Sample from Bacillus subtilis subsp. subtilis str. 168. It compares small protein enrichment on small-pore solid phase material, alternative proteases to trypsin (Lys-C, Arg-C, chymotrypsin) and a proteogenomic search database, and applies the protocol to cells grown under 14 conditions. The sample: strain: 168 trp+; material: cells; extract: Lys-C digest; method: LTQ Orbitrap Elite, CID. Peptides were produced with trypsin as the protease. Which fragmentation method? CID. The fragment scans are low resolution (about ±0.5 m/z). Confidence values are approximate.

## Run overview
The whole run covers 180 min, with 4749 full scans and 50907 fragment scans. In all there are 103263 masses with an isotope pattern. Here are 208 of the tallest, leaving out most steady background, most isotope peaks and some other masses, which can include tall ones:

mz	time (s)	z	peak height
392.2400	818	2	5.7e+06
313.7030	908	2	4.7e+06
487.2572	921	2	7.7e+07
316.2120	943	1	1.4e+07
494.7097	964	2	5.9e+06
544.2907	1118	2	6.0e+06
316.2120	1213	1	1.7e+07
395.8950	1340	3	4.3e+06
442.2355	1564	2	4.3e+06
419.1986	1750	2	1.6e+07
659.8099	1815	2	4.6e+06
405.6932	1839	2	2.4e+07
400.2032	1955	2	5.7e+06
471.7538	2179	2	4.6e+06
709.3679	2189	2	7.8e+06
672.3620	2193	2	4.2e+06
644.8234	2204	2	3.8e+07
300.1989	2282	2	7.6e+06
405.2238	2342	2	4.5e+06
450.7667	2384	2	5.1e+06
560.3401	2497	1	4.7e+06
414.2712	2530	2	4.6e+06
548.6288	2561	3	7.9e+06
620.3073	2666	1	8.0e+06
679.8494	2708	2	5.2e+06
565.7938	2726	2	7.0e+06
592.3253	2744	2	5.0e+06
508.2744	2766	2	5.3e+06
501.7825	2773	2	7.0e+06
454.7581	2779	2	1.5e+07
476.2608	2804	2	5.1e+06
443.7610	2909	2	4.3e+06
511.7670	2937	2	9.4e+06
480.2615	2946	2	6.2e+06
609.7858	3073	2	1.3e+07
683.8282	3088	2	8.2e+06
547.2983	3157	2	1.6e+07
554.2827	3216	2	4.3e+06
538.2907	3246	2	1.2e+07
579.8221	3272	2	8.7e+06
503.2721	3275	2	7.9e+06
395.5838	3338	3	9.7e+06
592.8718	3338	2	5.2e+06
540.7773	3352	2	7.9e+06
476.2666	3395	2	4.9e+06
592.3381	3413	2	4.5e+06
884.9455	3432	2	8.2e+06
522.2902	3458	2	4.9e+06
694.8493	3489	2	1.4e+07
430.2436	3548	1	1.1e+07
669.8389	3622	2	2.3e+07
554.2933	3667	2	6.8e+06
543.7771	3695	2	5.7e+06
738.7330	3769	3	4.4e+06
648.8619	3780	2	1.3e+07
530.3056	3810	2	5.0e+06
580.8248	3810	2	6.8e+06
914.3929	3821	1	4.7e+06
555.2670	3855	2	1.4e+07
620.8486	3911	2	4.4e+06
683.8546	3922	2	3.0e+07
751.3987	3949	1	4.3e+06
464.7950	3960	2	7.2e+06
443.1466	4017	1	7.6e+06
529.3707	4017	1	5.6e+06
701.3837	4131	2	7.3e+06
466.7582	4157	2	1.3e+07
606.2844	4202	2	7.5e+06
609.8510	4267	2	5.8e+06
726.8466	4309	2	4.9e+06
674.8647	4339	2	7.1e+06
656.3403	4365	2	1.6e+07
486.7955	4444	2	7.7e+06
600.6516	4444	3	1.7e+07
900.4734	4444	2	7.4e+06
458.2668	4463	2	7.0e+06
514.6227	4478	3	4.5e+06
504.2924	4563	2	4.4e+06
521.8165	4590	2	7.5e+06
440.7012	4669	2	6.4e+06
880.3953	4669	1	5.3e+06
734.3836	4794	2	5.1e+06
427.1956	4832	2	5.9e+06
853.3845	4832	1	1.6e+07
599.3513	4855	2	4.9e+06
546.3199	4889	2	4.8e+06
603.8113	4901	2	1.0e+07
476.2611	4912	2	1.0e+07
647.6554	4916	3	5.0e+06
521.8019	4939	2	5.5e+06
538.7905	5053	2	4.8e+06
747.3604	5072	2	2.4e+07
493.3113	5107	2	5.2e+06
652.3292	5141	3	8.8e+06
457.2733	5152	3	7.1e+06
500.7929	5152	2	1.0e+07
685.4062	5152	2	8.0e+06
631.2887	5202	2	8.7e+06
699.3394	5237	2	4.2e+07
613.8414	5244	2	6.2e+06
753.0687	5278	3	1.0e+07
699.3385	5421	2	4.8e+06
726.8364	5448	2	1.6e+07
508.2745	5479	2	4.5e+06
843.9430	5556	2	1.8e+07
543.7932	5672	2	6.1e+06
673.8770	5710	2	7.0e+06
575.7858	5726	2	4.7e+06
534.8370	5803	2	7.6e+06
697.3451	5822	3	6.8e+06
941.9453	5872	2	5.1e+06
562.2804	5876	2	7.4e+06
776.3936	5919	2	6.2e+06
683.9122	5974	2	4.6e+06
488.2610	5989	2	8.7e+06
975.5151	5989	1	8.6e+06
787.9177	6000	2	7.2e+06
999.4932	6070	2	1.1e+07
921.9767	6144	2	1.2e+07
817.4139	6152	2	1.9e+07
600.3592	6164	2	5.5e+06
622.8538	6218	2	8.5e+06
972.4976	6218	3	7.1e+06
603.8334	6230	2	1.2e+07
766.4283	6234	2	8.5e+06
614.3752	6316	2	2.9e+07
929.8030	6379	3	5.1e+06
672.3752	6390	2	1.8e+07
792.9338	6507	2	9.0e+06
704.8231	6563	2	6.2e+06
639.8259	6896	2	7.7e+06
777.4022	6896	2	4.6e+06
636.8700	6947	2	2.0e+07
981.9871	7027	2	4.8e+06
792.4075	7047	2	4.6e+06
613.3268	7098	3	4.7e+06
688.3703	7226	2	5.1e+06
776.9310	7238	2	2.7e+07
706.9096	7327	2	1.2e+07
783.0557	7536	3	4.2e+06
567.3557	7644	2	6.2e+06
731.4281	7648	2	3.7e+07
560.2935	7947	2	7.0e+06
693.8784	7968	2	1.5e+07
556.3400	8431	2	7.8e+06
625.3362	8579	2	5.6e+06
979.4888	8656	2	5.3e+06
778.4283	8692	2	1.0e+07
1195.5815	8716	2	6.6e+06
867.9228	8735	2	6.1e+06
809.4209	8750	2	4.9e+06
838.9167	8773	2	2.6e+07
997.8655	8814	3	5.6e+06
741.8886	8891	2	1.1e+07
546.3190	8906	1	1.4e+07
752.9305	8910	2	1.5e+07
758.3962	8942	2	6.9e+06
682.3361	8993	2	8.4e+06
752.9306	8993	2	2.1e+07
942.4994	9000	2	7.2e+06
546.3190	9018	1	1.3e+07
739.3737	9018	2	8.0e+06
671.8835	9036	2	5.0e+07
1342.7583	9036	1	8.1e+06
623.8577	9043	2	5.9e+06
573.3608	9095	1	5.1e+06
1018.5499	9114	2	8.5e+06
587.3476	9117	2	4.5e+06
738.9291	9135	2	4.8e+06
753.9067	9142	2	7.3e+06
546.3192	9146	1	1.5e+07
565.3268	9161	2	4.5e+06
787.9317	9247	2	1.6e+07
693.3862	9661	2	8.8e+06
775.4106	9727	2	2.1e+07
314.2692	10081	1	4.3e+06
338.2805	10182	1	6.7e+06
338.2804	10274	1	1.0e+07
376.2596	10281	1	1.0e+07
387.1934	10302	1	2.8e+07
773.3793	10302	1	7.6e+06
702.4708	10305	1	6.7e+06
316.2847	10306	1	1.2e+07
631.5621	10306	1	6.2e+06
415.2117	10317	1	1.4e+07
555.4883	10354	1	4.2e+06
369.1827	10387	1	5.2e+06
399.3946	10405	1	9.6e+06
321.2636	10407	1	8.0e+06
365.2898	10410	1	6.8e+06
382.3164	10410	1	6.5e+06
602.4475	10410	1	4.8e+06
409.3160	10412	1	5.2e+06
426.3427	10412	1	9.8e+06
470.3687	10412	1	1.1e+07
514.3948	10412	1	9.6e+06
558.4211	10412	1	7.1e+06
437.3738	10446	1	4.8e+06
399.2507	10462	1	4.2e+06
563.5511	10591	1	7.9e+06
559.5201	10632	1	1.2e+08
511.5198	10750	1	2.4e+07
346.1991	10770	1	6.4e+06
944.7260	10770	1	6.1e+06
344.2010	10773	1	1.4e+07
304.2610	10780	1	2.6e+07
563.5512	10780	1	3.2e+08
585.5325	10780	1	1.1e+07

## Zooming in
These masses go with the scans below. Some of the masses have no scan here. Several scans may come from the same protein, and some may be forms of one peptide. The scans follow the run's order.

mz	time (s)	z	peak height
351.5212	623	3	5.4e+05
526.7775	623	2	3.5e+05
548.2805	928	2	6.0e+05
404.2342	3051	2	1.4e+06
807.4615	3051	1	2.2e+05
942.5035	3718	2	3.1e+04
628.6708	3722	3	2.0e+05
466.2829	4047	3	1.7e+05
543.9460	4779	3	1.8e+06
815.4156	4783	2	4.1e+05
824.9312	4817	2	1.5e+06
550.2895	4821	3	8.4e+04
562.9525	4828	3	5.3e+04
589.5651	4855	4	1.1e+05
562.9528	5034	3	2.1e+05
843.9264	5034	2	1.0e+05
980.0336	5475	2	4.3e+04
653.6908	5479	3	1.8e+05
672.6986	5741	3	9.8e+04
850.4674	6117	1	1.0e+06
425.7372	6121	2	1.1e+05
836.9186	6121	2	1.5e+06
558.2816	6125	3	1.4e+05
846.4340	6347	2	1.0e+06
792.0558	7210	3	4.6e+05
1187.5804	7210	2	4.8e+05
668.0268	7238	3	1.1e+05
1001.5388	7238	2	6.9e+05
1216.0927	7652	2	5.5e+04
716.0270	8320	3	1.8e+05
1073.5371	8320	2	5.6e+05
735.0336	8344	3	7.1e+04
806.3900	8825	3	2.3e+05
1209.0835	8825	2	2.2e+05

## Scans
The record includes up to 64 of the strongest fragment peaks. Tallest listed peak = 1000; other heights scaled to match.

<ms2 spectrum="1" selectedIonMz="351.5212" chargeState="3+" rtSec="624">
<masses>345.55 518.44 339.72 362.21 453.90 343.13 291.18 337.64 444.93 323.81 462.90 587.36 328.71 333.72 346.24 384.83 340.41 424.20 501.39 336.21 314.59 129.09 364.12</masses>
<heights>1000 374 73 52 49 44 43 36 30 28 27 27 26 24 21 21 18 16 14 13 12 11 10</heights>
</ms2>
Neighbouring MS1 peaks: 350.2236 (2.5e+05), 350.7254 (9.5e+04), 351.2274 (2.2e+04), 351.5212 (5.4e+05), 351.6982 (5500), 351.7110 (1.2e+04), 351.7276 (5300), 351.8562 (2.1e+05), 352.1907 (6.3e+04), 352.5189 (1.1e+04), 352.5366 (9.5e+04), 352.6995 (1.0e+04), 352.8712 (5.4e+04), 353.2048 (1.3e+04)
Sequence: QGVRYSAGSK (confidence 0.99)
Protein: Ribokinase (rbsK, P36945)
Peak assignments: {"precursor-H2O^3": 345.55, "y4": 362.21, "y3": 291.18, "y9^2": 462.90, "b5-NH3": 587.36, "b6^2": 346.24, "y7^2": 384.83}

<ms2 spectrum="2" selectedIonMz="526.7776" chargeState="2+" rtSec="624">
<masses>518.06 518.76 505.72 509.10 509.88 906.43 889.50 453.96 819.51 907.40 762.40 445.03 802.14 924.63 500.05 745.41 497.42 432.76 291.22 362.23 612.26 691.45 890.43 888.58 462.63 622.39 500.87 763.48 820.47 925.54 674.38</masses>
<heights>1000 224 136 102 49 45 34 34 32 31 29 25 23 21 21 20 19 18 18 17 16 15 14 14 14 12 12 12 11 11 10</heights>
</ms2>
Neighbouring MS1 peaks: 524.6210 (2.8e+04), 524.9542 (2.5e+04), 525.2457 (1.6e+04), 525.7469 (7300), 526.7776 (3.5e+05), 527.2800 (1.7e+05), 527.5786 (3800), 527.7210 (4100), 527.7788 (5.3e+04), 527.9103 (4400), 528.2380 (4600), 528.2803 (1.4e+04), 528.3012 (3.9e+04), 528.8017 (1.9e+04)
Sequence: QGVRYSAGSK (confidence 0.99)
Protein: Ribokinase (rbsK, P36945)
Peak assignments: {"precursor-H2O^2": 518.06, "precursor-NH3^2": 518.76, "b9-NH3": 889.50, "b8": 819.51, "b7": 762.40, "y9": 924.63, "b7-NH3": 745.41, "b9-NH3 M+1": 890.43, "b7 M+1": 763.48, "b8 M+1": 820.47, "y9 M+1": 925.54}

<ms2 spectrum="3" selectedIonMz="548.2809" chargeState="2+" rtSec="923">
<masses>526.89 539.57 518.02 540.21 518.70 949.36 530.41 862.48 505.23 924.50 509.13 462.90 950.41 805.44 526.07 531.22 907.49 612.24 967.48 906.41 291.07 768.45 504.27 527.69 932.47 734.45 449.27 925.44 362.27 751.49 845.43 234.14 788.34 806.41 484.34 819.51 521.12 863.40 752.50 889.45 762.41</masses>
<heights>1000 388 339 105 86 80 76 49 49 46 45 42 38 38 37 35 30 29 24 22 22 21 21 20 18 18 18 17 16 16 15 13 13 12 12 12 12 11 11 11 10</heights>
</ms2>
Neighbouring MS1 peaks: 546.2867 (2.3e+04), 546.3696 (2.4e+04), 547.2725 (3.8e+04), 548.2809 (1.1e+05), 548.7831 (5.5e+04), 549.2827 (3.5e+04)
Relative to scan 2, this peptide measures about 43.01 Da heavier. The peaks in common include scan 2's y9. Shifted by that mass: that scan's b7 to 805.44, b8 to 862.48.
Sequence: (carb)-QGVRYSAGSK (confidence 0.85)
Protein: Ribokinase (rbsK, P36945)
Peak assignments: {"precursor-H2O^2": 539.57, "precursor-NH3^2": 540.21, "b9": 949.36, "b8": 862.48, "y9": 924.50, "y9^2": 462.90, "b9 M+1": 950.41, "b7": 805.44, "y9-NH3": 907.49, "y6": 612.24, "y9-H2O": 906.41, "y3": 291.07, "y7": 768.45, "y9 M+1": 925.44, "b7 M+1": 806.41, "b8 M+1": 863.40}

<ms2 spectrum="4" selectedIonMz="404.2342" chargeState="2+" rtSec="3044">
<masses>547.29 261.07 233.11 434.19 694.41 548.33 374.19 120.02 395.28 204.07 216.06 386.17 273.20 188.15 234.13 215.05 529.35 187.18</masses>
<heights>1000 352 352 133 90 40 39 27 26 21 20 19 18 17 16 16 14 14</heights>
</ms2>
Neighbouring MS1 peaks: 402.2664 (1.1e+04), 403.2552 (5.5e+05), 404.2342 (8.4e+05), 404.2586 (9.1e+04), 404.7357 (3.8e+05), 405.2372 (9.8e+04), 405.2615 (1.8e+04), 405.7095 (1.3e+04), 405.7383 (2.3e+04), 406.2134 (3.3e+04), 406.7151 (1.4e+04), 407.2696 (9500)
Sequence: LFITEGK (confidence 0.99)
Protein: Ribokinase (rbsK, P36945)
Peak assignments: {"y5": 547.29, "b2": 261.07, "a2": 233.11, "y4": 434.19, "y6": 694.41, "y5 M+1": 548.33, "b3": 374.19, "imm. F": 120.02, "precursor-H2O^2": 395.28, "y2": 204.07}

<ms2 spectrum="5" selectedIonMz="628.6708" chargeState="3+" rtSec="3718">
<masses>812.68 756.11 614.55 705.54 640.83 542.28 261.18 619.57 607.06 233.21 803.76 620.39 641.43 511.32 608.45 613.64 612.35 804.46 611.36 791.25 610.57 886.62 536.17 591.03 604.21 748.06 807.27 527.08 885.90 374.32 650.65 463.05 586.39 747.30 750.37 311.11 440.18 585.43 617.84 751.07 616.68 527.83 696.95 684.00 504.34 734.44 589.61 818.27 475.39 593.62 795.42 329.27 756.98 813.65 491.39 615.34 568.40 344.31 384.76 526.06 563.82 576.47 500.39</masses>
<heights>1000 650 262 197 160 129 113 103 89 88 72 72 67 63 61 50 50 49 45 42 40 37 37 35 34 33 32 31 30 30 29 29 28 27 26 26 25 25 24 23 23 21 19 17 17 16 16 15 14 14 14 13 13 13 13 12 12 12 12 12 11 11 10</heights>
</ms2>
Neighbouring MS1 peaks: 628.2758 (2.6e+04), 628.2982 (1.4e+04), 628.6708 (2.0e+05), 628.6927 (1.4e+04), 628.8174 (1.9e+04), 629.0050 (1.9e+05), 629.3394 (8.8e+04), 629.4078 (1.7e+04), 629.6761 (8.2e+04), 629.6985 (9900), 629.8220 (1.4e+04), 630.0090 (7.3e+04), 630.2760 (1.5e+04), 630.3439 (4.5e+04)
Sequence: LFITEGK(carb)QGVRYSAGSK (confidence 0.65); else LFITEGKQGVRYSAGSK(carb) (confidence 0.15)
Protein: Ribokinase (rbsK, P36945), if the peptide is right
Peak assignments for the first candidate: {"y15^2": 812.68, "y14^2": 756.11, "y13^2": 705.54, "y12^2": 640.83, "y15^3": 542.28, "b2": 261.18, "a2": 233.21, "b5": 604.21, "b3": 374.32, "y9^2": 463.05, "b5-H2O": 586.39, "y7-H2O": 750.37}

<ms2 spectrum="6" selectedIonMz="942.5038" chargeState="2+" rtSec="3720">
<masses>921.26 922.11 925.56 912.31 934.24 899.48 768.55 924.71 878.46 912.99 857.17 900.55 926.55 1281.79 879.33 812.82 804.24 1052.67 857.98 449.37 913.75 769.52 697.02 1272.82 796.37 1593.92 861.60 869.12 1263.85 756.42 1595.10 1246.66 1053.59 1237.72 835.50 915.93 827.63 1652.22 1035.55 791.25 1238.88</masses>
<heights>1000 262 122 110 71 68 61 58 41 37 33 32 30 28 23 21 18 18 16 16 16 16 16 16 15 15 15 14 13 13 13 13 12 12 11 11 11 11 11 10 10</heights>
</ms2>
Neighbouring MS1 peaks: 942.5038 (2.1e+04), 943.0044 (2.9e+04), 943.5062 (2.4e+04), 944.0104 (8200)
Sequence: (carb)-LFITEGKQGVRYSAGSK (confidence 0.40)
Protein: Ribokinase (rbsK, P36945), if the peptide is right
Peak assignments: {"y7": 768.55, "y9": 924.71, "y5": 449.37, "y7 M+1": 769.52, "b11": 1272.82, "b14": 1593.92, "b14 M+1": 1595.10}

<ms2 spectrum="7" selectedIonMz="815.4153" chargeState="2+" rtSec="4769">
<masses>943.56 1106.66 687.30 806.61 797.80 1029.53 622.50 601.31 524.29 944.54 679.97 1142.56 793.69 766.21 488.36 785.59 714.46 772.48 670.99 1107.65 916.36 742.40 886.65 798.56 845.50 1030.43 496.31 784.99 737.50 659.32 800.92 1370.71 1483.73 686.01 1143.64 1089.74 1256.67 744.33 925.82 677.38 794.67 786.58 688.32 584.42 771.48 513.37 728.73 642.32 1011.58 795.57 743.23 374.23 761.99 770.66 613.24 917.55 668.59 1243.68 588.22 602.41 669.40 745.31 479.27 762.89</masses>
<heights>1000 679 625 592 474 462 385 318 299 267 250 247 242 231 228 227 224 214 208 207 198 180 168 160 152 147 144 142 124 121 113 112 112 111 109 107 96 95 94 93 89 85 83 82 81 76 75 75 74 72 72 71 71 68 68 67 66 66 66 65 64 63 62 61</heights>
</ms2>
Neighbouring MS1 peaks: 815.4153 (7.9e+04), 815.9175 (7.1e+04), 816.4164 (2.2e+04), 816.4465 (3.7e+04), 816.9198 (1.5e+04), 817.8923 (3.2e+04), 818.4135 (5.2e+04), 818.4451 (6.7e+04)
Sequence: VGDDHYGTAILNNLK (confidence 0.99)
Protein: Ribokinase (rbsK, P36945)
Peak assignments: {"y9": 943.56, "y10": 1106.66, "b6": 687.30, "precursor-H2O^2": 806.61, "b10": 1029.53, "y11^2": 622.50, "y5": 601.31, "b5": 524.29, "y9 M+1": 944.54, "y12^2": 679.97, "b11": 1142.56, "y14^2": 766.21, "y4": 488.36, "y7": 785.59, "y6": 714.46, "y12-H2O^2": 670.99, "y10 M+1": 1107.65, "b9": 916.36, "b14^2": 742.40, "y8": 886.65, "b8": 845.50, "b10 M+1": 1030.43, "a5": 496.31, "y13^2": 737.50, "a6": 659.32, "b13": 1370.71, "b14": 1483.73, "b13^2": 686.01, "b11 M+1": 1143.64, "b12": 1256.67, "b7": 744.33, "y7 M+1": 786.58, "b6 M+1": 688.32, "y5-NH3": 584.42, "b10-H2O": 1011.58, "y3": 374.23, "b9 M+1": 917.55, "y11": 1243.68, "y5 M+1": 602.41}

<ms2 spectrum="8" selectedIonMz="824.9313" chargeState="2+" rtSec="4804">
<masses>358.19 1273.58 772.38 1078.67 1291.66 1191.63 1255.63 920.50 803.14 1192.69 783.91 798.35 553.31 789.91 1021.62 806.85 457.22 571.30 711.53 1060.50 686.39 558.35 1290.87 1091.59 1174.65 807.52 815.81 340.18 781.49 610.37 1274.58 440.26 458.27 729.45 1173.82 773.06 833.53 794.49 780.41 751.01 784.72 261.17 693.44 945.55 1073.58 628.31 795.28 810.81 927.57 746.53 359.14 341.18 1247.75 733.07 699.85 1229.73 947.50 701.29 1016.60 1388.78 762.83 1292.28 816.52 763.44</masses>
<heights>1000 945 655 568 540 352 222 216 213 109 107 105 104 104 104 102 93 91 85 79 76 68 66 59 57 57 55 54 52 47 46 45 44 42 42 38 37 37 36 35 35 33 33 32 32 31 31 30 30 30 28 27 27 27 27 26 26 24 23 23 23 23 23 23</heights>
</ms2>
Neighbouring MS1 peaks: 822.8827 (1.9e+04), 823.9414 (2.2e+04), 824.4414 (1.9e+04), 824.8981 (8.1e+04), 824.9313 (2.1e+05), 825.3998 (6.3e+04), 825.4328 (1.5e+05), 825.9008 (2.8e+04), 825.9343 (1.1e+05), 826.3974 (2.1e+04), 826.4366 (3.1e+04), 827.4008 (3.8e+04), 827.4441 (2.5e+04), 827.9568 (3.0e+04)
Sequence: AGETVLGTSFQTVPGGK (confidence 0.99)
Protein: Ribokinase (rbsK, P36945)
Peak assignments: {"y4": 358.19, "b13-H2O": 1273.58, "y11": 1078.67, "b13": 1291.66, "y12": 1191.63, "y9": 920.50, "b9-H2O": 798.35, "b6-H2O": 553.31, "y16^2": 789.91, "y10": 1021.62, "y5": 457.22, "b6": 571.30, "b8-H2O": 711.53, "y11-H2O": 1060.50, "y7": 686.39, "y6": 558.35, "y13": 1290.87, "b11": 1091.59, "y4-H2O": 340.18, "b7-H2O": 610.37, "b5": 458.27, "b8": 729.45, "y8": 833.53, "y3": 261.17, "b10-H2O": 945.55, "b11-H2O": 1073.58, "b7": 628.31, "b4": 359.14, "b14": 1388.78}

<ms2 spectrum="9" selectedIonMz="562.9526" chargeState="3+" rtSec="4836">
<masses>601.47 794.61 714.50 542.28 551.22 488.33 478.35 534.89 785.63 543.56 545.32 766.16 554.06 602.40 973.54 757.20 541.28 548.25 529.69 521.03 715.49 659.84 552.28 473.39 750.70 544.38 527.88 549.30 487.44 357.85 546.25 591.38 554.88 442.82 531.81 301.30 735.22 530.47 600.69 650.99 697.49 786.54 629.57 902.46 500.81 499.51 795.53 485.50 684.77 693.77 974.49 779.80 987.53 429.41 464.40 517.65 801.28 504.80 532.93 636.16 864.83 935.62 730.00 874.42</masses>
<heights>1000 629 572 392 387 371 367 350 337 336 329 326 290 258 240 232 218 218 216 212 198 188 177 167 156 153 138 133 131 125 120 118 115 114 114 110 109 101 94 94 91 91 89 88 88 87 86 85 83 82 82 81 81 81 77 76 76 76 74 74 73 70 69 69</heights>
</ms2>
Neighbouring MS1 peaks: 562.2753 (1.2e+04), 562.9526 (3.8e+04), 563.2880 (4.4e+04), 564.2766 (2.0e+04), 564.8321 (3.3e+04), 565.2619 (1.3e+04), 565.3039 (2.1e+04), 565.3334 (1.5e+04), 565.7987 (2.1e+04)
Relative to scan 7, the neutral mass is about 57.02 Da heavier. Shared peaks include scan 7's y4, y5, y6 and y7. Shifted by that mass, divided by the ion's charge: scan 7's b7 to 801.28, b8 to 902.46, b9 to 973.54, y11^2 to 650.99, y13^2 to 766.16.
Sequence: VGDDH(cam)YGTAILNNLK (confidence 0.60)
Protein: Ribokinase (rbsK, P36945), if the peptide is right
Peak assignments: {"y5": 601.47, "y14^2": 794.61, "y6": 714.50, "y4": 488.33, "b9-H2O^2": 478.35, "b10-H2O^2": 534.89, "y7": 785.63, "y13^2": 766.16, "y10^2": 554.06, "y5 M+1": 602.40, "b9": 973.54, "y6 M+1": 715.49, "b9^2": 487.44, "y6^2": 357.85, "b11-H2O^2": 591.38, "b8-H2O^2": 442.82, "y5^2": 301.30, "b11^2": 600.69, "y11^2": 650.99, "y6-NH3": 697.49, "y7 M+1": 786.54, "b8": 902.46, "b9 M+1": 974.49, "b7": 801.28, "a8": 874.42}

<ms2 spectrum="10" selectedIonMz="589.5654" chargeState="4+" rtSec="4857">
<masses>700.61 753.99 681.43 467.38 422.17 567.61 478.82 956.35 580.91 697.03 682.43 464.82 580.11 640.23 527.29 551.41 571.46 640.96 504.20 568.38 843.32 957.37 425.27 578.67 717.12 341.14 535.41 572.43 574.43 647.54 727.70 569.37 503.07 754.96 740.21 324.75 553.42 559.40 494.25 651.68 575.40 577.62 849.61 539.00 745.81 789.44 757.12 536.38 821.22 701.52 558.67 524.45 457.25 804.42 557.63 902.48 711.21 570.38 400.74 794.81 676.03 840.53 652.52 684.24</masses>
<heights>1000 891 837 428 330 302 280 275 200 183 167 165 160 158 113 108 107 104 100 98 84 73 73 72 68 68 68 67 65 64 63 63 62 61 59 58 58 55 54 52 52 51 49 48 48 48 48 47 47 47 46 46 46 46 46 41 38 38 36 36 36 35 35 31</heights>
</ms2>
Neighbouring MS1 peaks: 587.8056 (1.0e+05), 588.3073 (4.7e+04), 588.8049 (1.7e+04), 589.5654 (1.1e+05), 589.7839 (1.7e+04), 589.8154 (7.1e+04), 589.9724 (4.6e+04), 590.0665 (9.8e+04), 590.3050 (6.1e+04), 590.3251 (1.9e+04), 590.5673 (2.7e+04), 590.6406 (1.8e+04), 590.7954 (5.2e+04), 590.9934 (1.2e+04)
Sequence: (carb)-YC(cam)HSHDIPIILNPAPARPLK (confidence 0.75)
Protein: Ribokinase (rbsK, P36945), if the peptide is right
Peak assignments: {"y13^2": 700.61, "b12^2": 753.99, "y6": 681.43, "y13^3": 467.38, "b6^2": 422.17, "b7^2": 478.82, "b7": 956.35, "b11^2": 697.03, "y6 M+1": 682.43, "b10^2": 640.23, "b8^2": 527.29, "b3": 504.20, "b6": 843.32, "b7 M+1": 957.37, "y8": 849.61, "y10^2": 539.00, "y14^2": 757.12}

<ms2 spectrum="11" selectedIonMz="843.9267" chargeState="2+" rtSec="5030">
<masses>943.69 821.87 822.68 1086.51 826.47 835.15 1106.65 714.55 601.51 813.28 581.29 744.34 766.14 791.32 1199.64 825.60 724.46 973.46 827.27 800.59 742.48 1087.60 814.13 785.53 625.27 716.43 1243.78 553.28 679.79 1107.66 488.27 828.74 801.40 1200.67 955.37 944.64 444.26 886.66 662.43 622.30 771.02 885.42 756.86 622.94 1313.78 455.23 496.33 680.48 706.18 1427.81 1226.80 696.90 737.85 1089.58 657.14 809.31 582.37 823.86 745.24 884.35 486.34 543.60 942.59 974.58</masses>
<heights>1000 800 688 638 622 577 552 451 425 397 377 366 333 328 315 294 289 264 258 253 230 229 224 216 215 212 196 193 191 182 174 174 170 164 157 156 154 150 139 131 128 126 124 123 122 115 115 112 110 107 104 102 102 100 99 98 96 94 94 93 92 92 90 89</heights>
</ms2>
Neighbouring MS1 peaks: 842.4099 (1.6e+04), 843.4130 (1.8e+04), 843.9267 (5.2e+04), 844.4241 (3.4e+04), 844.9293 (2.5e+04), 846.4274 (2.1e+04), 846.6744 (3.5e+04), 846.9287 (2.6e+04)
Relative to scan 7, this peptide measures about 57.02 Da heavier. The peaks in common include scan 7's y5, y6, y7, y8, y9, y10, y11 and y14^2. Shifted by that mass: that scan's b5 to 581.29, b6 to 744.34, b9 to 973.46, b10 to 1086.51, b11 to 1199.64.
Sequence: (cam)-VGDDHYGTAILNNLK (confidence 0.90)
Protein: Ribokinase (rbsK, P36945)
Peak assignments: {"y9": 943.69, "b10": 1086.51, "precursor-H2O^2": 835.15, "y10": 1106.65, "y6": 714.55, "y5": 601.51, "b5": 581.29, "b6": 744.34, "y14^2": 766.14, "b11": 1199.64, "b9": 973.46, "b10 M+1": 1087.60, "y7": 785.53, "a6": 716.43, "y11": 1243.78, "a5": 553.28, "y10 M+1": 1107.66, "y4": 488.27, "b11 M+1": 1200.67, "b9-H2O": 955.37, "y9 M+1": 944.64, "b4": 444.26, "y8": 886.66, "b12": 1313.78, "b13": 1427.81, "b5 M+1": 582.37, "b6 M+1": 745.24, "b8-H2O": 884.35, "b9 M+1": 974.58}

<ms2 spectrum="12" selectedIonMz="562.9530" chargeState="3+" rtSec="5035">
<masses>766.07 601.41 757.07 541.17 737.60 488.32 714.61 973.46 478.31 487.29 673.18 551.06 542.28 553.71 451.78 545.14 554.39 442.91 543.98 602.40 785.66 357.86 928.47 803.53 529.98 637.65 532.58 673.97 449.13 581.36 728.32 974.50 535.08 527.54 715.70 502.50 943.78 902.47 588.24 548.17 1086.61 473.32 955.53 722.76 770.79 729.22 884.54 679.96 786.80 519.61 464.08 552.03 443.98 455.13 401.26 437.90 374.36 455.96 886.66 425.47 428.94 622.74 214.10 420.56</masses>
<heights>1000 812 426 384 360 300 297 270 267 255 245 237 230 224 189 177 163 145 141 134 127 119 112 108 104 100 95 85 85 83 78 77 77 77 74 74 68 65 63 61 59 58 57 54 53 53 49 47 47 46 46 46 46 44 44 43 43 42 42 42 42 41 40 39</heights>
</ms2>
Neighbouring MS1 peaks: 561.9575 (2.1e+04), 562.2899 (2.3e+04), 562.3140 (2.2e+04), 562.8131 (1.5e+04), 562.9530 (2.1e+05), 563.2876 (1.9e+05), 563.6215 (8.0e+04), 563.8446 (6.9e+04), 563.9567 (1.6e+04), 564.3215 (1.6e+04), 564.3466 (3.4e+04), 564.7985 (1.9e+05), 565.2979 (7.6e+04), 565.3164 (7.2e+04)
Same neutral mass as scan 11, in a different charge state and at about the same time. Shared peaks include that scan's b5, b9, b10, y4, y5, y7, y8 and y14^2.
Sequence: (cam)-VGDDHYGTAILNNLK (confidence 0.75)
Protein: Ribokinase (rbsK, P36945), if the peptide is right
Peak assignments: {"y14^2": 766.07, "y5": 601.41, "y14-H2O^2": 757.07, "y13^2": 737.60, "y4": 488.32, "b13^2 or y6": 714.61, "b9": 973.46, "b9-H2O^2": 478.31, "b9^2": 487.29, "y10^2": 553.71, "b8^2": 451.78, "b8-H2O^2": 442.91, "b10^2": 543.98, "y5 M+1": 602.40, "y7": 785.66, "y6^2": 357.86, "b5": 581.36, "b9 M+1": 974.50, "b8": 902.47, "b10": 1086.61, "b9-H2O": 955.53, "y12^2": 679.96, "y7 M+1": 786.80, "b7^2": 401.26, "y3": 374.36, "y8": 886.66, "b2": 214.10}

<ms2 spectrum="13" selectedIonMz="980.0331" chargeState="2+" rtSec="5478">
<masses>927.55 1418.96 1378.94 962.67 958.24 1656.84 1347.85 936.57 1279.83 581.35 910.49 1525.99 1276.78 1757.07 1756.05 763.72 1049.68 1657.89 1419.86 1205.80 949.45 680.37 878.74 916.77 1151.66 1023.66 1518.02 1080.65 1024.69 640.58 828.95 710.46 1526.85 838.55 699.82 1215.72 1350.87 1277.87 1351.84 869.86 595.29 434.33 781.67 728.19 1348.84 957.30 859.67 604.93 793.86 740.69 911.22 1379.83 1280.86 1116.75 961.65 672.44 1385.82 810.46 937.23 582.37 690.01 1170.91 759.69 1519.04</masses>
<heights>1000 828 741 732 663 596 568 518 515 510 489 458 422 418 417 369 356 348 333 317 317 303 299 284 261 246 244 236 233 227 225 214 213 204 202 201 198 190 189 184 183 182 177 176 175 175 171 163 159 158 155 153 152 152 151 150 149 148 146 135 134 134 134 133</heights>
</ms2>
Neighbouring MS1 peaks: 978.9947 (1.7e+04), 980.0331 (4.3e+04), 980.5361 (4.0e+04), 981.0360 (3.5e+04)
Sequence: GANQAVAAARLGAQVFMVGK (confidence 0.99)
Protein: Ribokinase (rbsK, P36945)
Peak assignments: {"y14": 1418.96, "b15": 1378.94, "b17": 1656.84, "y13": 1347.85, "y9": 936.57, "b14": 1279.83, "y5": 581.35, "b10": 910.49, "b16": 1525.99, "y12": 1276.78, "b18 M+1": 1757.07, "b18": 1756.05, "b16^2": 763.72, "y10": 1049.68, "b17 M+1": 1657.89, "y14 M+1": 1419.86, "y11": 1205.80, "y6": 680.37, "b18^2": 878.74, "b13": 1151.66, "b11": 1023.66, "y15": 1518.02, "b12": 1080.65, "b14^2": 640.58, "b16 M+1": 1526.85, "a15": 1350.87, "y12 M+1": 1277.87, "b7-NH3": 595.29, "y4": 434.33, "y13 M+1": 1348.84, "b15 M+1": 1379.83, "b14 M+1": 1280.86, "y5 M+1": 582.37, "b15^2": 690.01, "y15^2": 759.69, "y15 M+1": 1519.04}

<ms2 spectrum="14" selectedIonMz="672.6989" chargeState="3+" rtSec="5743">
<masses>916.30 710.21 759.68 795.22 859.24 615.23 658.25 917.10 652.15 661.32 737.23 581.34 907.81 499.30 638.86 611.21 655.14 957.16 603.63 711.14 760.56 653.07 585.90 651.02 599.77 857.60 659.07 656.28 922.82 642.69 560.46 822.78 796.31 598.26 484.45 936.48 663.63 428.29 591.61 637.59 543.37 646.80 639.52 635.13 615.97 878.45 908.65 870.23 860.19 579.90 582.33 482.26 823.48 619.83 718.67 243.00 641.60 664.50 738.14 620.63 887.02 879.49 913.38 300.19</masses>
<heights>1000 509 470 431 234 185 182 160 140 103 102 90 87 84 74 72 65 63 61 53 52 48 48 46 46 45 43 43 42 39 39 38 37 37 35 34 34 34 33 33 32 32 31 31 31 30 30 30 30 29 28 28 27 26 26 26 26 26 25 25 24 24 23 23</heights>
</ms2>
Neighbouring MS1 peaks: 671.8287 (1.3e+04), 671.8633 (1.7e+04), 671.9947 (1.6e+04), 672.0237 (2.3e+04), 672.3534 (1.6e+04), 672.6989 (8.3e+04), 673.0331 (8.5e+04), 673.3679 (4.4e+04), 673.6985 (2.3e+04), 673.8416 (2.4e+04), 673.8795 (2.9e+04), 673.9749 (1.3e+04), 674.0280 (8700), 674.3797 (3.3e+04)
Relative to scan 13, this peptide measures about 57.02 Da heavier. Recurring here: that scan's y5, y9 and y15^2.
Sequence: (cam)-GANQAVAAARLGAQVFMVGK (confidence 0.60)
Protein: Ribokinase (rbsK, P36945), if the peptide is right
Peak assignments: {"y18^2": 916.30, "y14^2": 710.21, "y15^2": 759.68, "y16^2": 795.22, "y17^2": 859.24, "y5": 581.34, "y18-NH3^2": 907.81, "b5": 499.30, "y12^2": 638.86, "b6": 598.26, "y9": 936.48, "b4": 428.29, "y5 M+1": 582.33, "b3": 300.19}

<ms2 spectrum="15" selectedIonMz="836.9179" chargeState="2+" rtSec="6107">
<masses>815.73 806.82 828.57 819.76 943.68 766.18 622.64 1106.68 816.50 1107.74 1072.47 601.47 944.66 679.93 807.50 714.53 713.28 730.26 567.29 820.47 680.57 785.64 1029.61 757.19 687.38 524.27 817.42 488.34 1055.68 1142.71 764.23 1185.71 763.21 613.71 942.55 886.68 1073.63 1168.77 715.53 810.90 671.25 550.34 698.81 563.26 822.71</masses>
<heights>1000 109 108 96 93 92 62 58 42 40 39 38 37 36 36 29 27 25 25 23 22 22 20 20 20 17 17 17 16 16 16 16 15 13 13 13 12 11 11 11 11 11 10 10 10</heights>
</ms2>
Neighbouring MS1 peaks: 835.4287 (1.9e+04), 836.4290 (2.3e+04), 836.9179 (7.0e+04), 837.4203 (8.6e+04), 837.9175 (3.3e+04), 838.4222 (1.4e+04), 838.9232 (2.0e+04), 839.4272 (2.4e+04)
Compared with scan 11, this peptide measures about 14.02 Da lighter. Recurring here: scan 11's y5, y6, y7, y9, y10 and y14^2. Shifted by that mass: scan 11's b5 to 567.29, b6 to 730.26, b10 to 1072.47.
Sequence: (carb)-VGDDHYGTAILNNLK (confidence 0.85)
Protein: Ribokinase (rbsK, P36945)
Peak assignments: {"y9": 943.68, "y14^2": 766.18, "y11^2": 622.64, "y10": 1106.68, "y10 M+1": 1107.74, "b10": 1072.47, "y5": 601.47, "y9 M+1": 944.66, "y12^2": 679.93, "y6": 714.53, "b6-NH3": 713.28, "b6": 730.26, "b5": 567.29, "y7": 785.64, "b10 M+1": 1073.63, "y6 M+1": 715.53}

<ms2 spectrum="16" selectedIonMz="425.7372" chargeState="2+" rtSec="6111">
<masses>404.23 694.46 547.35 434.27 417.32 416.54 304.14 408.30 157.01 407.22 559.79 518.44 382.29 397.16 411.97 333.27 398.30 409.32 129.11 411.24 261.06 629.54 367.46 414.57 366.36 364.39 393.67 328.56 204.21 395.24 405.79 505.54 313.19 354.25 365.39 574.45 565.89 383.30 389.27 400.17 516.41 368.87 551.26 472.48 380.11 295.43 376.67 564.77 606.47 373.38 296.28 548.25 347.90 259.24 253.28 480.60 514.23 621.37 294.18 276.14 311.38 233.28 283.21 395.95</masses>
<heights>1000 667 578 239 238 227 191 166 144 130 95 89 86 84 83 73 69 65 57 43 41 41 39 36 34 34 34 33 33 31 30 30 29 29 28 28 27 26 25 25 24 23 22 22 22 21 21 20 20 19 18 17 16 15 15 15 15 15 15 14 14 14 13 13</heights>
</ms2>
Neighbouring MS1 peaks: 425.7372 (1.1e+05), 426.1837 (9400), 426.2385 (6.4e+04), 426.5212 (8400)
Compared with scan 4, the neutral mass is about 43.01 Da heavier. Shared peaks include that scan's y2, y4, y5 and y6. Shifted by that mass: scan 4's b2 to 304.14, b3 to 417.32.
Sequence: (carb)-LFITEGK (confidence 0.85)
Protein: Ribokinase (rbsK, P36945)
Peak assignments: {"y6": 694.46, "y5": 547.35, "y4": 434.27, "b3": 417.32, "precursor-H2O^2": 416.54, "b2": 304.14, "b1": 157.01, "b4": 518.44, "y3": 333.27, "y2": 204.21, "a3": 389.27, "y5 M+1": 548.25}

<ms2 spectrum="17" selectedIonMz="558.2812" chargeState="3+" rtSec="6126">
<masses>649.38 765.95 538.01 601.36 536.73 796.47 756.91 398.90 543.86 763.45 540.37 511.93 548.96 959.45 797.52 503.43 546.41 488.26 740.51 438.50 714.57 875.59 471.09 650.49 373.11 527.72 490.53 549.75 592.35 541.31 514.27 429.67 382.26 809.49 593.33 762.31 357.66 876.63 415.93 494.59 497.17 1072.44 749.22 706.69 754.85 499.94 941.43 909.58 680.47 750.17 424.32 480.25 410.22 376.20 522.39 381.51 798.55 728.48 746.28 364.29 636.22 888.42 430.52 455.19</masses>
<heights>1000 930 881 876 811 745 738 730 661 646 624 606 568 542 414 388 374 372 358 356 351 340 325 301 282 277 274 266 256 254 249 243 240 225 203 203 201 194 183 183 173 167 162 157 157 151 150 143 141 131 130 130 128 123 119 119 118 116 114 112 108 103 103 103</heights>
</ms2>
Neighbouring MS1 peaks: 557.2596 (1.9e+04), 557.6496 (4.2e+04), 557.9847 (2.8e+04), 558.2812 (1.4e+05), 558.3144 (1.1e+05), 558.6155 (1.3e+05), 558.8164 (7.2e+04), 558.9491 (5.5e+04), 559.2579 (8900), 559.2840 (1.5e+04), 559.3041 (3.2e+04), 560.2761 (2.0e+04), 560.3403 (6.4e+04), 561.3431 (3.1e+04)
The same neutral mass as scan 15, at another charge and at about the same time. The peaks in common include scan 15's b10, y5, y6 and y14^2.
Sequence: (carb)-VGDDHYGTAILNNLK (confidence 0.85)
Protein: Ribokinase (rbsK, P36945)
Peak assignments: {"y14^2": 765.95, "y5": 601.36, "b10^2": 536.73, "b9": 959.45, "y4": 488.26, "y6": 714.57, "b10": 1072.44, "b9-H2O": 941.43, "b9^2": 480.25, "b8": 888.42}

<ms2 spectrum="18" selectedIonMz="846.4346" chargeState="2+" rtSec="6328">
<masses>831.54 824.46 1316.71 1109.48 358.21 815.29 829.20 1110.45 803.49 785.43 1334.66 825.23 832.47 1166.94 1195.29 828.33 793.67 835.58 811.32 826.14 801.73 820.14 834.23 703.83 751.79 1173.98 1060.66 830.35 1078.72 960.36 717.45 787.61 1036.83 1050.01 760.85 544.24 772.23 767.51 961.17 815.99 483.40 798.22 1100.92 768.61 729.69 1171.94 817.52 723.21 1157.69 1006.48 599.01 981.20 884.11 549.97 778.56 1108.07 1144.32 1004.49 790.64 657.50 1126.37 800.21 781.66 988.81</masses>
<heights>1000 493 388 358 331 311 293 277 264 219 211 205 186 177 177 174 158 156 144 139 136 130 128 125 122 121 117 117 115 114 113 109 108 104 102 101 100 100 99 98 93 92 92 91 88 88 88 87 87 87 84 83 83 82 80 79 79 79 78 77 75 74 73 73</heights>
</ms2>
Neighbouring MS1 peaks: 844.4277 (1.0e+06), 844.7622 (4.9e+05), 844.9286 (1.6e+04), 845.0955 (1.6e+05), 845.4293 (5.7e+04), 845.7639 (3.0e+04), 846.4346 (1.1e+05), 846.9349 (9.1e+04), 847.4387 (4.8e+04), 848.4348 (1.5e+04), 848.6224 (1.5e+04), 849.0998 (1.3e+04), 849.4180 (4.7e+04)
Sequence: (carb)-AGETVLGTSFQTVPGGK (confidence 0.35)
Protein: Ribokinase (rbsK, P36945), if the peptide is right
Peak assignments: {"b13-H2O": 1316.71, "y4": 358.21, "b13": 1334.66, "y11": 1078.72, "b8": 772.23, "b10": 1006.48, "y10-NH3": 1004.49}

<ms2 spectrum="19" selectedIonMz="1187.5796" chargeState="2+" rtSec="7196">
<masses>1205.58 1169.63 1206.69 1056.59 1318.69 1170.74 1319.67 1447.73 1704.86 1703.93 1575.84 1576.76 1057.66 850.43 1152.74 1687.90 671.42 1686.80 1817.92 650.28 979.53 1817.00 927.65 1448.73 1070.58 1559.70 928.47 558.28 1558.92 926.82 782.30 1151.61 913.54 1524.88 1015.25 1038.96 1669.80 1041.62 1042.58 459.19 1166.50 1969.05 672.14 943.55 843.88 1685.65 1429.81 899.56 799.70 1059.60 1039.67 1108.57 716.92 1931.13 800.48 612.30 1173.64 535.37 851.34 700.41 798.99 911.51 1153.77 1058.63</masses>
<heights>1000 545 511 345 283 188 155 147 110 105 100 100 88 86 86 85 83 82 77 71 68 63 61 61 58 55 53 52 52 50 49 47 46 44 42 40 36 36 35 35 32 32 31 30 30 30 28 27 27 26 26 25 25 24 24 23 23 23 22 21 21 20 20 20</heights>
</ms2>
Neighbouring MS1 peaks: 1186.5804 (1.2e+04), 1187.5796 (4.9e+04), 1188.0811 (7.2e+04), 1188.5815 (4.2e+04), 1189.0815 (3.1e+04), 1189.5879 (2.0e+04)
Sequence: VDMVLIQQEIPEETVDEVC(cam)K (confidence 0.99)
Protein: Ribokinase (rbsK, P36945)
Peak assignments: {"y10": 1205.58, "b10": 1169.63, "y10 M+1": 1206.69, "b9": 1056.59, "y11": 1318.69, "b10 M+1": 1170.74, "y11 M+1": 1319.67, "y12": 1447.73, "y14 M+1": 1704.86, "y14": 1703.93, "y13": 1575.84, "y13 M+1": 1576.76, "b9 M+1": 1057.66, "y7": 850.43, "b10-NH3": 1152.74, "y14-NH3 M+1": 1687.90, "b6": 671.42, "y14-NH3": 1686.80, "y15 M+1": 1817.92, "y5": 650.28, "y8": 979.53, "y15": 1817.00, "b8": 927.65, "y12 M+1": 1448.73, "b5": 558.28, "b10-H2O": 1151.61, "b13": 1524.88, "y17^2": 1015.25, "b17": 1969.05, "y12-H2O": 1429.81, "a8": 899.56, "b9-NH3": 1039.67, "y9": 1108.57, "y4": 535.37, "y7 M+1": 851.34, "b10-NH3 M+1": 1153.77}

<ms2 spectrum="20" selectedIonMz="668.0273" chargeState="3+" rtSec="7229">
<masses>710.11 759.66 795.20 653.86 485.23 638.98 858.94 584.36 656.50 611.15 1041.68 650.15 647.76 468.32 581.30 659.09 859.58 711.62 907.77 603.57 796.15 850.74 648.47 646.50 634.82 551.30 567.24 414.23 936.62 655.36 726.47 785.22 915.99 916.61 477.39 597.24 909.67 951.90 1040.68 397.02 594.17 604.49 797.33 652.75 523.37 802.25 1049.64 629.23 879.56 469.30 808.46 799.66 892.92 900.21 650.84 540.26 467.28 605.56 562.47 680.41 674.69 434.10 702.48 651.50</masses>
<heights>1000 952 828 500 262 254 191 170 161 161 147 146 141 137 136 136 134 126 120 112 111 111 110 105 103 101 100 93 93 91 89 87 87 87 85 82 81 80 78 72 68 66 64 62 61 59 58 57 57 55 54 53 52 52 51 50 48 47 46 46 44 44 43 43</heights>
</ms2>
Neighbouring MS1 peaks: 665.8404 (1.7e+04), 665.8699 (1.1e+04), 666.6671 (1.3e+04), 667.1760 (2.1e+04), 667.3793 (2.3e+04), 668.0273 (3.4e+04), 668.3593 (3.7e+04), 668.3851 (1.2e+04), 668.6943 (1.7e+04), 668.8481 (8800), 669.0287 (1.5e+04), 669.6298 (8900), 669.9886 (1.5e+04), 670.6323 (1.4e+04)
Relative to scan 13, this peptide measures about 43.01 Da heavier. The peaks in common include that scan's y5, y6, y9, y10 and y15^2. Shifted by that mass, divided by the ion's charge: that scan's b15^2 to 711.62, b16^2 to 785.22, b18^2 to 900.21.
Sequence: (carb)-GANQAVAAARLGAQVFMVGK (confidence 0.80)
Protein: Ribokinase (rbsK, P36945), if the peptide is right
Peak assignments: {"y14^2": 710.11, "y15^2": 759.66, "y16^2": 795.20, "b5": 485.23, "y12^2": 638.98, "y17^2": 858.94, "b6": 584.36, "y5": 581.30, "b15^2": 711.62, "y11^2": 603.57, "b17^2": 850.74, "b6-NH3": 567.24, "b4": 414.23, "y9": 936.62, "b7": 655.36, "b8": 726.47, "b16^2": 785.22, "y18^2": 915.99, "b10^2": 477.39, "y19^2": 951.90, "y10": 1049.64, "y8": 879.56, "y7": 808.46, "b18^2": 900.21, "b5-H2O": 467.28, "b12^2": 562.47, "y6": 680.41, "y13^2": 674.69}

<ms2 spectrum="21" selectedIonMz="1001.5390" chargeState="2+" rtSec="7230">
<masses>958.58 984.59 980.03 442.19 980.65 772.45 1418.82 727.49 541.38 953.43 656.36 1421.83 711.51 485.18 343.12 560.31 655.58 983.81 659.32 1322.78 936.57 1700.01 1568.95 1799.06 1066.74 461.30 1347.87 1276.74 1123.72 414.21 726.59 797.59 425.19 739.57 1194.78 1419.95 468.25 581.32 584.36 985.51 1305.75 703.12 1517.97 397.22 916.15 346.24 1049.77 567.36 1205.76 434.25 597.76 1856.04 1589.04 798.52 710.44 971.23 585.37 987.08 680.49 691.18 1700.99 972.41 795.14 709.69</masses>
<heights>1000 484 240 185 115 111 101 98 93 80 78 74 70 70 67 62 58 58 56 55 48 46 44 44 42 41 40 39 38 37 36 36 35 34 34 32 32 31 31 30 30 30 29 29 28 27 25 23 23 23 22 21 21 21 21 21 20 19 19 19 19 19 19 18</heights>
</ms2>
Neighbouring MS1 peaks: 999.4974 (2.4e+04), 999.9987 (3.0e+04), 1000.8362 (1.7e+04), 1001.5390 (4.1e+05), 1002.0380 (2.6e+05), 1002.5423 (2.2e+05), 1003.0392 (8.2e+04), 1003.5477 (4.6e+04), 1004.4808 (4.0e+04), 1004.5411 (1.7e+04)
Relative to scan 13, the neutral mass is about 43.01 Da heavier. The peaks in common include that scan's y4, y5, y6, y11, y12, y13, y14 and y15. Moved by the same mass: scan 13's b10 to 953.43, b11 to 1066.74, b12 to 1123.72, b13 to 1194.78, b14 to 1322.78.
Sequence: (carb)-GANQAVAAARLGAQVFMVGK (confidence 0.70)
Protein: Ribokinase (rbsK, P36945), if the peptide is right
Peak assignments: {"y14": 1418.82, "b10": 953.43, "b15": 1421.83, "b5": 485.18, "b7": 655.58, "b14": 1322.78, "b16": 1568.95, "b18": 1799.06, "b11": 1066.74, "y13": 1347.87, "y12": 1276.74, "b12": 1123.72, "b4": 414.21, "b8": 726.59, "b9": 797.59, "b13": 1194.78, "y14 M+1": 1419.95, "b5-NH3": 468.25, "y5": 581.32, "b6": 584.36, "b14-NH3": 1305.75, "y15": 1517.97, "b4-NH3": 397.22, "y18^2": 916.15, "b6-NH3": 567.36, "y11": 1205.76, "y4": 434.25, "b19": 1856.04, "y16": 1589.04, "b9 M+1": 798.52, "y6": 680.49}

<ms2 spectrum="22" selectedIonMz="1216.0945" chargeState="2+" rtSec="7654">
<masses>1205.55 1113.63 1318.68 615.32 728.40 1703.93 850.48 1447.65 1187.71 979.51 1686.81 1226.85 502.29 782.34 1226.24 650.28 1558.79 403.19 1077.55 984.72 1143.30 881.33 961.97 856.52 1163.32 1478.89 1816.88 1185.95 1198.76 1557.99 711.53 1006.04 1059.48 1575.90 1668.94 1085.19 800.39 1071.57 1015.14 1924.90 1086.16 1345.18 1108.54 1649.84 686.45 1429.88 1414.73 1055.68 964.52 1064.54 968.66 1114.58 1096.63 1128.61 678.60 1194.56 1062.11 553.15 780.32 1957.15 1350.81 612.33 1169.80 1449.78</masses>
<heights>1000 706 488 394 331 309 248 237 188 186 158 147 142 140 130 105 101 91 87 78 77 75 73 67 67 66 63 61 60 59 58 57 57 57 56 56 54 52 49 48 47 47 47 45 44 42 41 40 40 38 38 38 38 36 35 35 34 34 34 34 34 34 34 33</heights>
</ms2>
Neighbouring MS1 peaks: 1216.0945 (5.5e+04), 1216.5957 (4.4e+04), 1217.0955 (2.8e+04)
Relative to scan 19, this peptide measures about 57.03 Da heavier. The peaks in common include scan 19's y9, y10, y11, y12, y13, y14, y15 and y17^2. Shifted by that mass: scan 19's b5 to 615.32, b6 to 728.40, b8 to 984.72, b9 to 1113.63, b10 to 1226.85.
Sequence: (cam)-VDMVLIQQEIPEETVDEVC(cam)K (confidence 0.75)
Protein: Ribokinase (rbsK, P36945), if the peptide is right
Peak assignments: {"y10": 1205.55, "b9": 1113.63, "y11": 1318.68, "b5": 615.32, "b6": 728.40, "y14": 1703.93, "y7": 850.48, "y12": 1447.65, "y10-H2O": 1187.71, "y8": 979.51, "y14-NH3": 1686.81, "b10": 1226.85, "b4": 502.29, "y5": 650.28, "y13-NH3": 1558.79, "b3": 403.19, "b8": 984.72, "b7": 856.52, "y15": 1816.88, "a10": 1198.76, "y17-H2O^2": 1006.04, "y13": 1575.90, "y18-H2O^2": 1071.57, "y17^2": 1015.14, "y9": 1108.54, "b9 M+1": 1114.58, "b9-NH3": 1096.63}

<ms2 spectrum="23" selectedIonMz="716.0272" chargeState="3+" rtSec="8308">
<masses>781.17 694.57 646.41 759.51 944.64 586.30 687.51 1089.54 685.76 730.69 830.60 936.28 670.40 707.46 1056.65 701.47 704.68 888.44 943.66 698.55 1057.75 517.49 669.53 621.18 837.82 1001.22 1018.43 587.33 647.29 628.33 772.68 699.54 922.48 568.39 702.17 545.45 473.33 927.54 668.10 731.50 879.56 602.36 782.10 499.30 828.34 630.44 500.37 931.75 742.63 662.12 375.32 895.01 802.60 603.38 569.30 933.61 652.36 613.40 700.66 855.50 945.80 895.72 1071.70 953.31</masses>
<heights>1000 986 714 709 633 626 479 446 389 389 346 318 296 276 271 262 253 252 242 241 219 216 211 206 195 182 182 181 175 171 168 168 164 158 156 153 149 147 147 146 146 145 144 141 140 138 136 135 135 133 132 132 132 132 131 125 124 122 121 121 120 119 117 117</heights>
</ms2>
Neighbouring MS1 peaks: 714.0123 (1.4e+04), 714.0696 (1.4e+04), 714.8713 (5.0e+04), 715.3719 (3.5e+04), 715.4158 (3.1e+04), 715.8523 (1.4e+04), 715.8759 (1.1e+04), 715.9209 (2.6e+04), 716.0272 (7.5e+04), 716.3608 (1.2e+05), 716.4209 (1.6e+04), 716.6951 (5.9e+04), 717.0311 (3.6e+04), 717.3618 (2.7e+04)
Sequence: GANDDITPAYALNALEQIEK (confidence 0.99)
Protein: Ribokinase (rbsK, P36945)
Peak assignments: {"y14^2": 781.17, "b14^2": 694.57, "y5": 646.41, "y6": 759.51, "y8": 944.64, "b6": 586.30, "b7": 687.51, "b11": 1089.54, "b14-H2O^2": 685.76, "y13^2": 730.69, "y7": 830.60, "b18^2": 936.28, "b7-NH3": 670.40, "y4": 517.49, "y15^2": 837.82, "b10": 1018.43, "b6 M+1": 587.33, "y5 M+1": 647.29, "b6-H2O": 568.39, "b11^2": 545.45, "b5": 473.33, "b17^2": 879.56, "y16^2": 895.01, "b9": 855.50, "y8 M+1": 945.80}

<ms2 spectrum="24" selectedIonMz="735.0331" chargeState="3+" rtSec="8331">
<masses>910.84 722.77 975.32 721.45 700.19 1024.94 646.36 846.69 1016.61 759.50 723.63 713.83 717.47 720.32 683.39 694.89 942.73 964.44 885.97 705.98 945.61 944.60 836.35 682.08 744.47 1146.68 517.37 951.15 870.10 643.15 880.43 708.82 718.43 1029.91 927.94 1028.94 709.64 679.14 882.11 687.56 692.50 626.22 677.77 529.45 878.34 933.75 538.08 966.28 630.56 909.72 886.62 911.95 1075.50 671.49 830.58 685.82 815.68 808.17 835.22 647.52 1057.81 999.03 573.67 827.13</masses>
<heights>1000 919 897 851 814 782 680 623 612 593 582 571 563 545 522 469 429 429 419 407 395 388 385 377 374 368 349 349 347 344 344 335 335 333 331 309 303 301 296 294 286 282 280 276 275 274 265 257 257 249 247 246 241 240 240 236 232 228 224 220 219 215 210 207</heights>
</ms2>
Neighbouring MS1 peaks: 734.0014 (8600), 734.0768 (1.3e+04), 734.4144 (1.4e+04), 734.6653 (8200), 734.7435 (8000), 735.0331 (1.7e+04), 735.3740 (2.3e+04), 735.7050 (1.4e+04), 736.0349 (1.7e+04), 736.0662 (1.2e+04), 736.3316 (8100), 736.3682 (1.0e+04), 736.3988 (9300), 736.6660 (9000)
Against scan 23, the neutral mass is about 57.02 Da heavier. The peaks in common include that scan's y4, y5, y6, y7 and y8. Shifted by that mass, divided by the ion's charge: scan 23's b7 to 744.47, b10 to 1075.50, b11 to 1146.68, b14^2 to 722.77, b18^2 to 964.44.
Sequence: (cam)-GANDDITPAYALNALEQIEK (confidence 0.60)
Protein: Ribokinase (rbsK, P36945), if the peptide is right
Peak assignments: {"b14^2": 722.77, "y5": 646.36, "y6": 759.50, "b18^2": 964.44, "y8": 944.60, "y12^2": 682.08, "b7": 744.47, "b11": 1146.68, "y4": 517.37, "b19^2": 1028.94, "b13^2": 687.56, "b6-NH3": 626.22, "b10-H2O^2 or y9^2": 529.45, "b12^2": 630.56, "b10": 1075.50, "y7": 830.58, "b16-H2O^2": 835.22, "y5 M+1": 647.52, "y9": 1057.81}

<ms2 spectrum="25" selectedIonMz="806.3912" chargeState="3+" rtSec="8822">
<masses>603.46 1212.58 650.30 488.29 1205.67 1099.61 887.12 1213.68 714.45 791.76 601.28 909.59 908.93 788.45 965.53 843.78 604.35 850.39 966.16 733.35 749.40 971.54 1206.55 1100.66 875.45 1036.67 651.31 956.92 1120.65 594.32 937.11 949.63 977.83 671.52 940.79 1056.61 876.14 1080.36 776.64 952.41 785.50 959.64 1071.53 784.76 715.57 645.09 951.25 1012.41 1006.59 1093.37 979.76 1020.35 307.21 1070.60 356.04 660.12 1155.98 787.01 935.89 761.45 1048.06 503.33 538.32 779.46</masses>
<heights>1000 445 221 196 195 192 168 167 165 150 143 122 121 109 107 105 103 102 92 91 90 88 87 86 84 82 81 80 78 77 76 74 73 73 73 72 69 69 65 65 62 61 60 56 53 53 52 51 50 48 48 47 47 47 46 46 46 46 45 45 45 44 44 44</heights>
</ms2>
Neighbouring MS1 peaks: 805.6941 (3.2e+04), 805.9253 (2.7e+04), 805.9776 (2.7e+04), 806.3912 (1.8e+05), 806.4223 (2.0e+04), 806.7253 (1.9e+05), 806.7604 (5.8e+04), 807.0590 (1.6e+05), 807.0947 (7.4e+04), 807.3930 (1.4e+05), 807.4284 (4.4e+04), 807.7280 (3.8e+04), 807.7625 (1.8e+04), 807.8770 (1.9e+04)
Compared with scan 19, this peptide measures about 43.01 Da heavier. The peaks in common include scan 19's y5, y7 and y10. Moved by the same mass: that scan's b5 to 601.28, b6 to 714.45, b9 to 1099.61, b10 to 1212.58.
Sequence: (carb)-VDMVLIQQEIPEETVDEVC(cam)K (confidence 0.85)
Protein: Ribokinase (rbsK, P36945)
Peak assignments: {"y10^2": 603.46, "b10": 1212.58, "y5": 650.30, "b4": 488.29, "y10": 1205.67, "b9": 1099.61, "b10 M+1": 1213.68, "b6": 714.45, "b5": 601.28, "y15^2": 908.93, "y13^2": 788.45, "y16^2": 965.53, "y7": 850.39, "y6": 749.40, "y10 M+1": 1206.55, "b9 M+1": 1100.66, "b15-H2O^2": 875.45, "y5 M+1": 651.31, "y10-H2O^2": 594.32, "b6 M+1": 715.57, "y2": 307.21}

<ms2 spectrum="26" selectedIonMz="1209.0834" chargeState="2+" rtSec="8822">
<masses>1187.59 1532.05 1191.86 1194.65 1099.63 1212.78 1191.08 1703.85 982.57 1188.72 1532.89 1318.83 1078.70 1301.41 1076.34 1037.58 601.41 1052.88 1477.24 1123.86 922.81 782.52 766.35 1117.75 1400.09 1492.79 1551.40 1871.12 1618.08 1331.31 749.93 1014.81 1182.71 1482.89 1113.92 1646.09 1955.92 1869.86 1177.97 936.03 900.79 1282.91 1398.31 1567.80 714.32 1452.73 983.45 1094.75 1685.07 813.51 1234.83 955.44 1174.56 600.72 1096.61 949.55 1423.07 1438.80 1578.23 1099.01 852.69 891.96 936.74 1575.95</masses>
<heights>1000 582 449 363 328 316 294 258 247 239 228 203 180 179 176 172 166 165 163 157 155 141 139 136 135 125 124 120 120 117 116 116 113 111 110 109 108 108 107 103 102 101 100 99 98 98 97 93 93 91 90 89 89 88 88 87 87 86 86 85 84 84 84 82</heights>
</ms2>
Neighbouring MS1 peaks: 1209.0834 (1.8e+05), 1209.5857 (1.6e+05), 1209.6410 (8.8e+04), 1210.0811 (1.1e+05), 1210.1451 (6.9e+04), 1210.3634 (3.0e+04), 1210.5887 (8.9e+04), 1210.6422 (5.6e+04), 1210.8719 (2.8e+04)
Sequence: (carb)-VDMVLIQQEIPEETVDEVC(cam)K (confidence 0.40)
Protein: Ribokinase (rbsK, P36945), if the peptide is right
Peak assignments: {"y10-H2O": 1187.59, "b10-H2O": 1194.65, "b9": 1099.63, "b10": 1212.78, "y14": 1703.85, "y10-H2O M+1": 1188.72, "y11": 1318.83, "b5": 601.41, "b13": 1567.80, "b12": 1438.80, "y14^2": 852.69, "y13": 1575.95}

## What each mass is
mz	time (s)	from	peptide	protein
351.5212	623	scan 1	QGVRYSAGSK	rbsK
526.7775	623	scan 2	QGVRYSAGSK	rbsK
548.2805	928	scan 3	(carb)-QGVRYSAGSK	rbsK
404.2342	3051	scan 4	LFITEGK	rbsK
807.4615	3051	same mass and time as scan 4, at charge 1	LFITEGK	rbsK
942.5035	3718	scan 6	(carb)-LFITEGKQGVRYSAGSK (only a guess)	rbsK, if the peptide is right
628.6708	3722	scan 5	LFITEGK(carb)QGVRYSAGSK (uncertain)	rbsK, if the peptide is right
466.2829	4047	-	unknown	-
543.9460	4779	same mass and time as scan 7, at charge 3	VGDDHYGTAILNNLK	rbsK
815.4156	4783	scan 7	VGDDHYGTAILNNLK	rbsK
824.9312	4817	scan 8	AGETVLGTSFQTVPGGK	rbsK
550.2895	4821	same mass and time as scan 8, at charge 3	AGETVLGTSFQTVPGGK	rbsK
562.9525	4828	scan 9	VGDDH(cam)YGTAILNNLK (uncertain)	rbsK, if the peptide is right
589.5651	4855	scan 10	(carb)-YC(cam)HSHDIPIILNPAPARPLK (uncertain)	rbsK, if the peptide is right
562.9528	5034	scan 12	(cam)-VGDDHYGTAILNNLK (uncertain)	rbsK, if the peptide is right
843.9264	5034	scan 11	(cam)-VGDDHYGTAILNNLK	rbsK
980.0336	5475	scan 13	GANQAVAAARLGAQVFMVGK	rbsK
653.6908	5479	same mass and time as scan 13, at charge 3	GANQAVAAARLGAQVFMVGK	rbsK
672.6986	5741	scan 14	(cam)-GANQAVAAARLGAQVFMVGK (uncertain)	rbsK, if the peptide is right
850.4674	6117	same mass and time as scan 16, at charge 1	(carb)-LFITEGK	rbsK
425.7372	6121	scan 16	(carb)-LFITEGK	rbsK
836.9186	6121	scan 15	(carb)-VGDDHYGTAILNNLK	rbsK
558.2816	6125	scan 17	(carb)-VGDDHYGTAILNNLK	rbsK
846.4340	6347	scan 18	(carb)-AGETVLGTSFQTVPGGK (only a guess)	rbsK, if the peptide is right
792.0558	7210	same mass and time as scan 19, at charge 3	VDMVLIQQEIPEETVDEVC(cam)K	rbsK
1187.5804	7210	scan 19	VDMVLIQQEIPEETVDEVC(cam)K	rbsK
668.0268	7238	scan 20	(carb)-GANQAVAAARLGAQVFMVGK (uncertain)	rbsK, if the peptide is right
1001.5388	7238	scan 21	(carb)-GANQAVAAARLGAQVFMVGK (uncertain)	rbsK, if the peptide is right
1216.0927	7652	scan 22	(cam)-VDMVLIQQEIPEETVDEVC(cam)K (uncertain)	rbsK, if the peptide is right
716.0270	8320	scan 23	GANDDITPAYALNALEQIEK	rbsK
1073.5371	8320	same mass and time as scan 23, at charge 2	GANDDITPAYALNALEQIEK	rbsK
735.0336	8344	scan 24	(cam)-GANDDITPAYALNALEQIEK (uncertain)	rbsK, if the peptide is right
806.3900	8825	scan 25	(carb)-VDMVLIQQEIPEETVDEVC(cam)K	rbsK
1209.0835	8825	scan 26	(carb)-VDMVLIQQEIPEETVDEVC(cam)K (only a guess)	rbsK, if the peptide is right

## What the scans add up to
- Scans 1, 2, 3, 4, 7, 8, 11, 13, 15, 16, 17, 19, 23 and 25: 7 peptides of Ribokinase (rbsK, P36945). These scans cover residues 24-75, 111-150 and 207-223 of its 293 residues. Scans 5, 6, 9, 10, 12, 14, 18, 20, 21, 22, 24 and 26 may belong here too.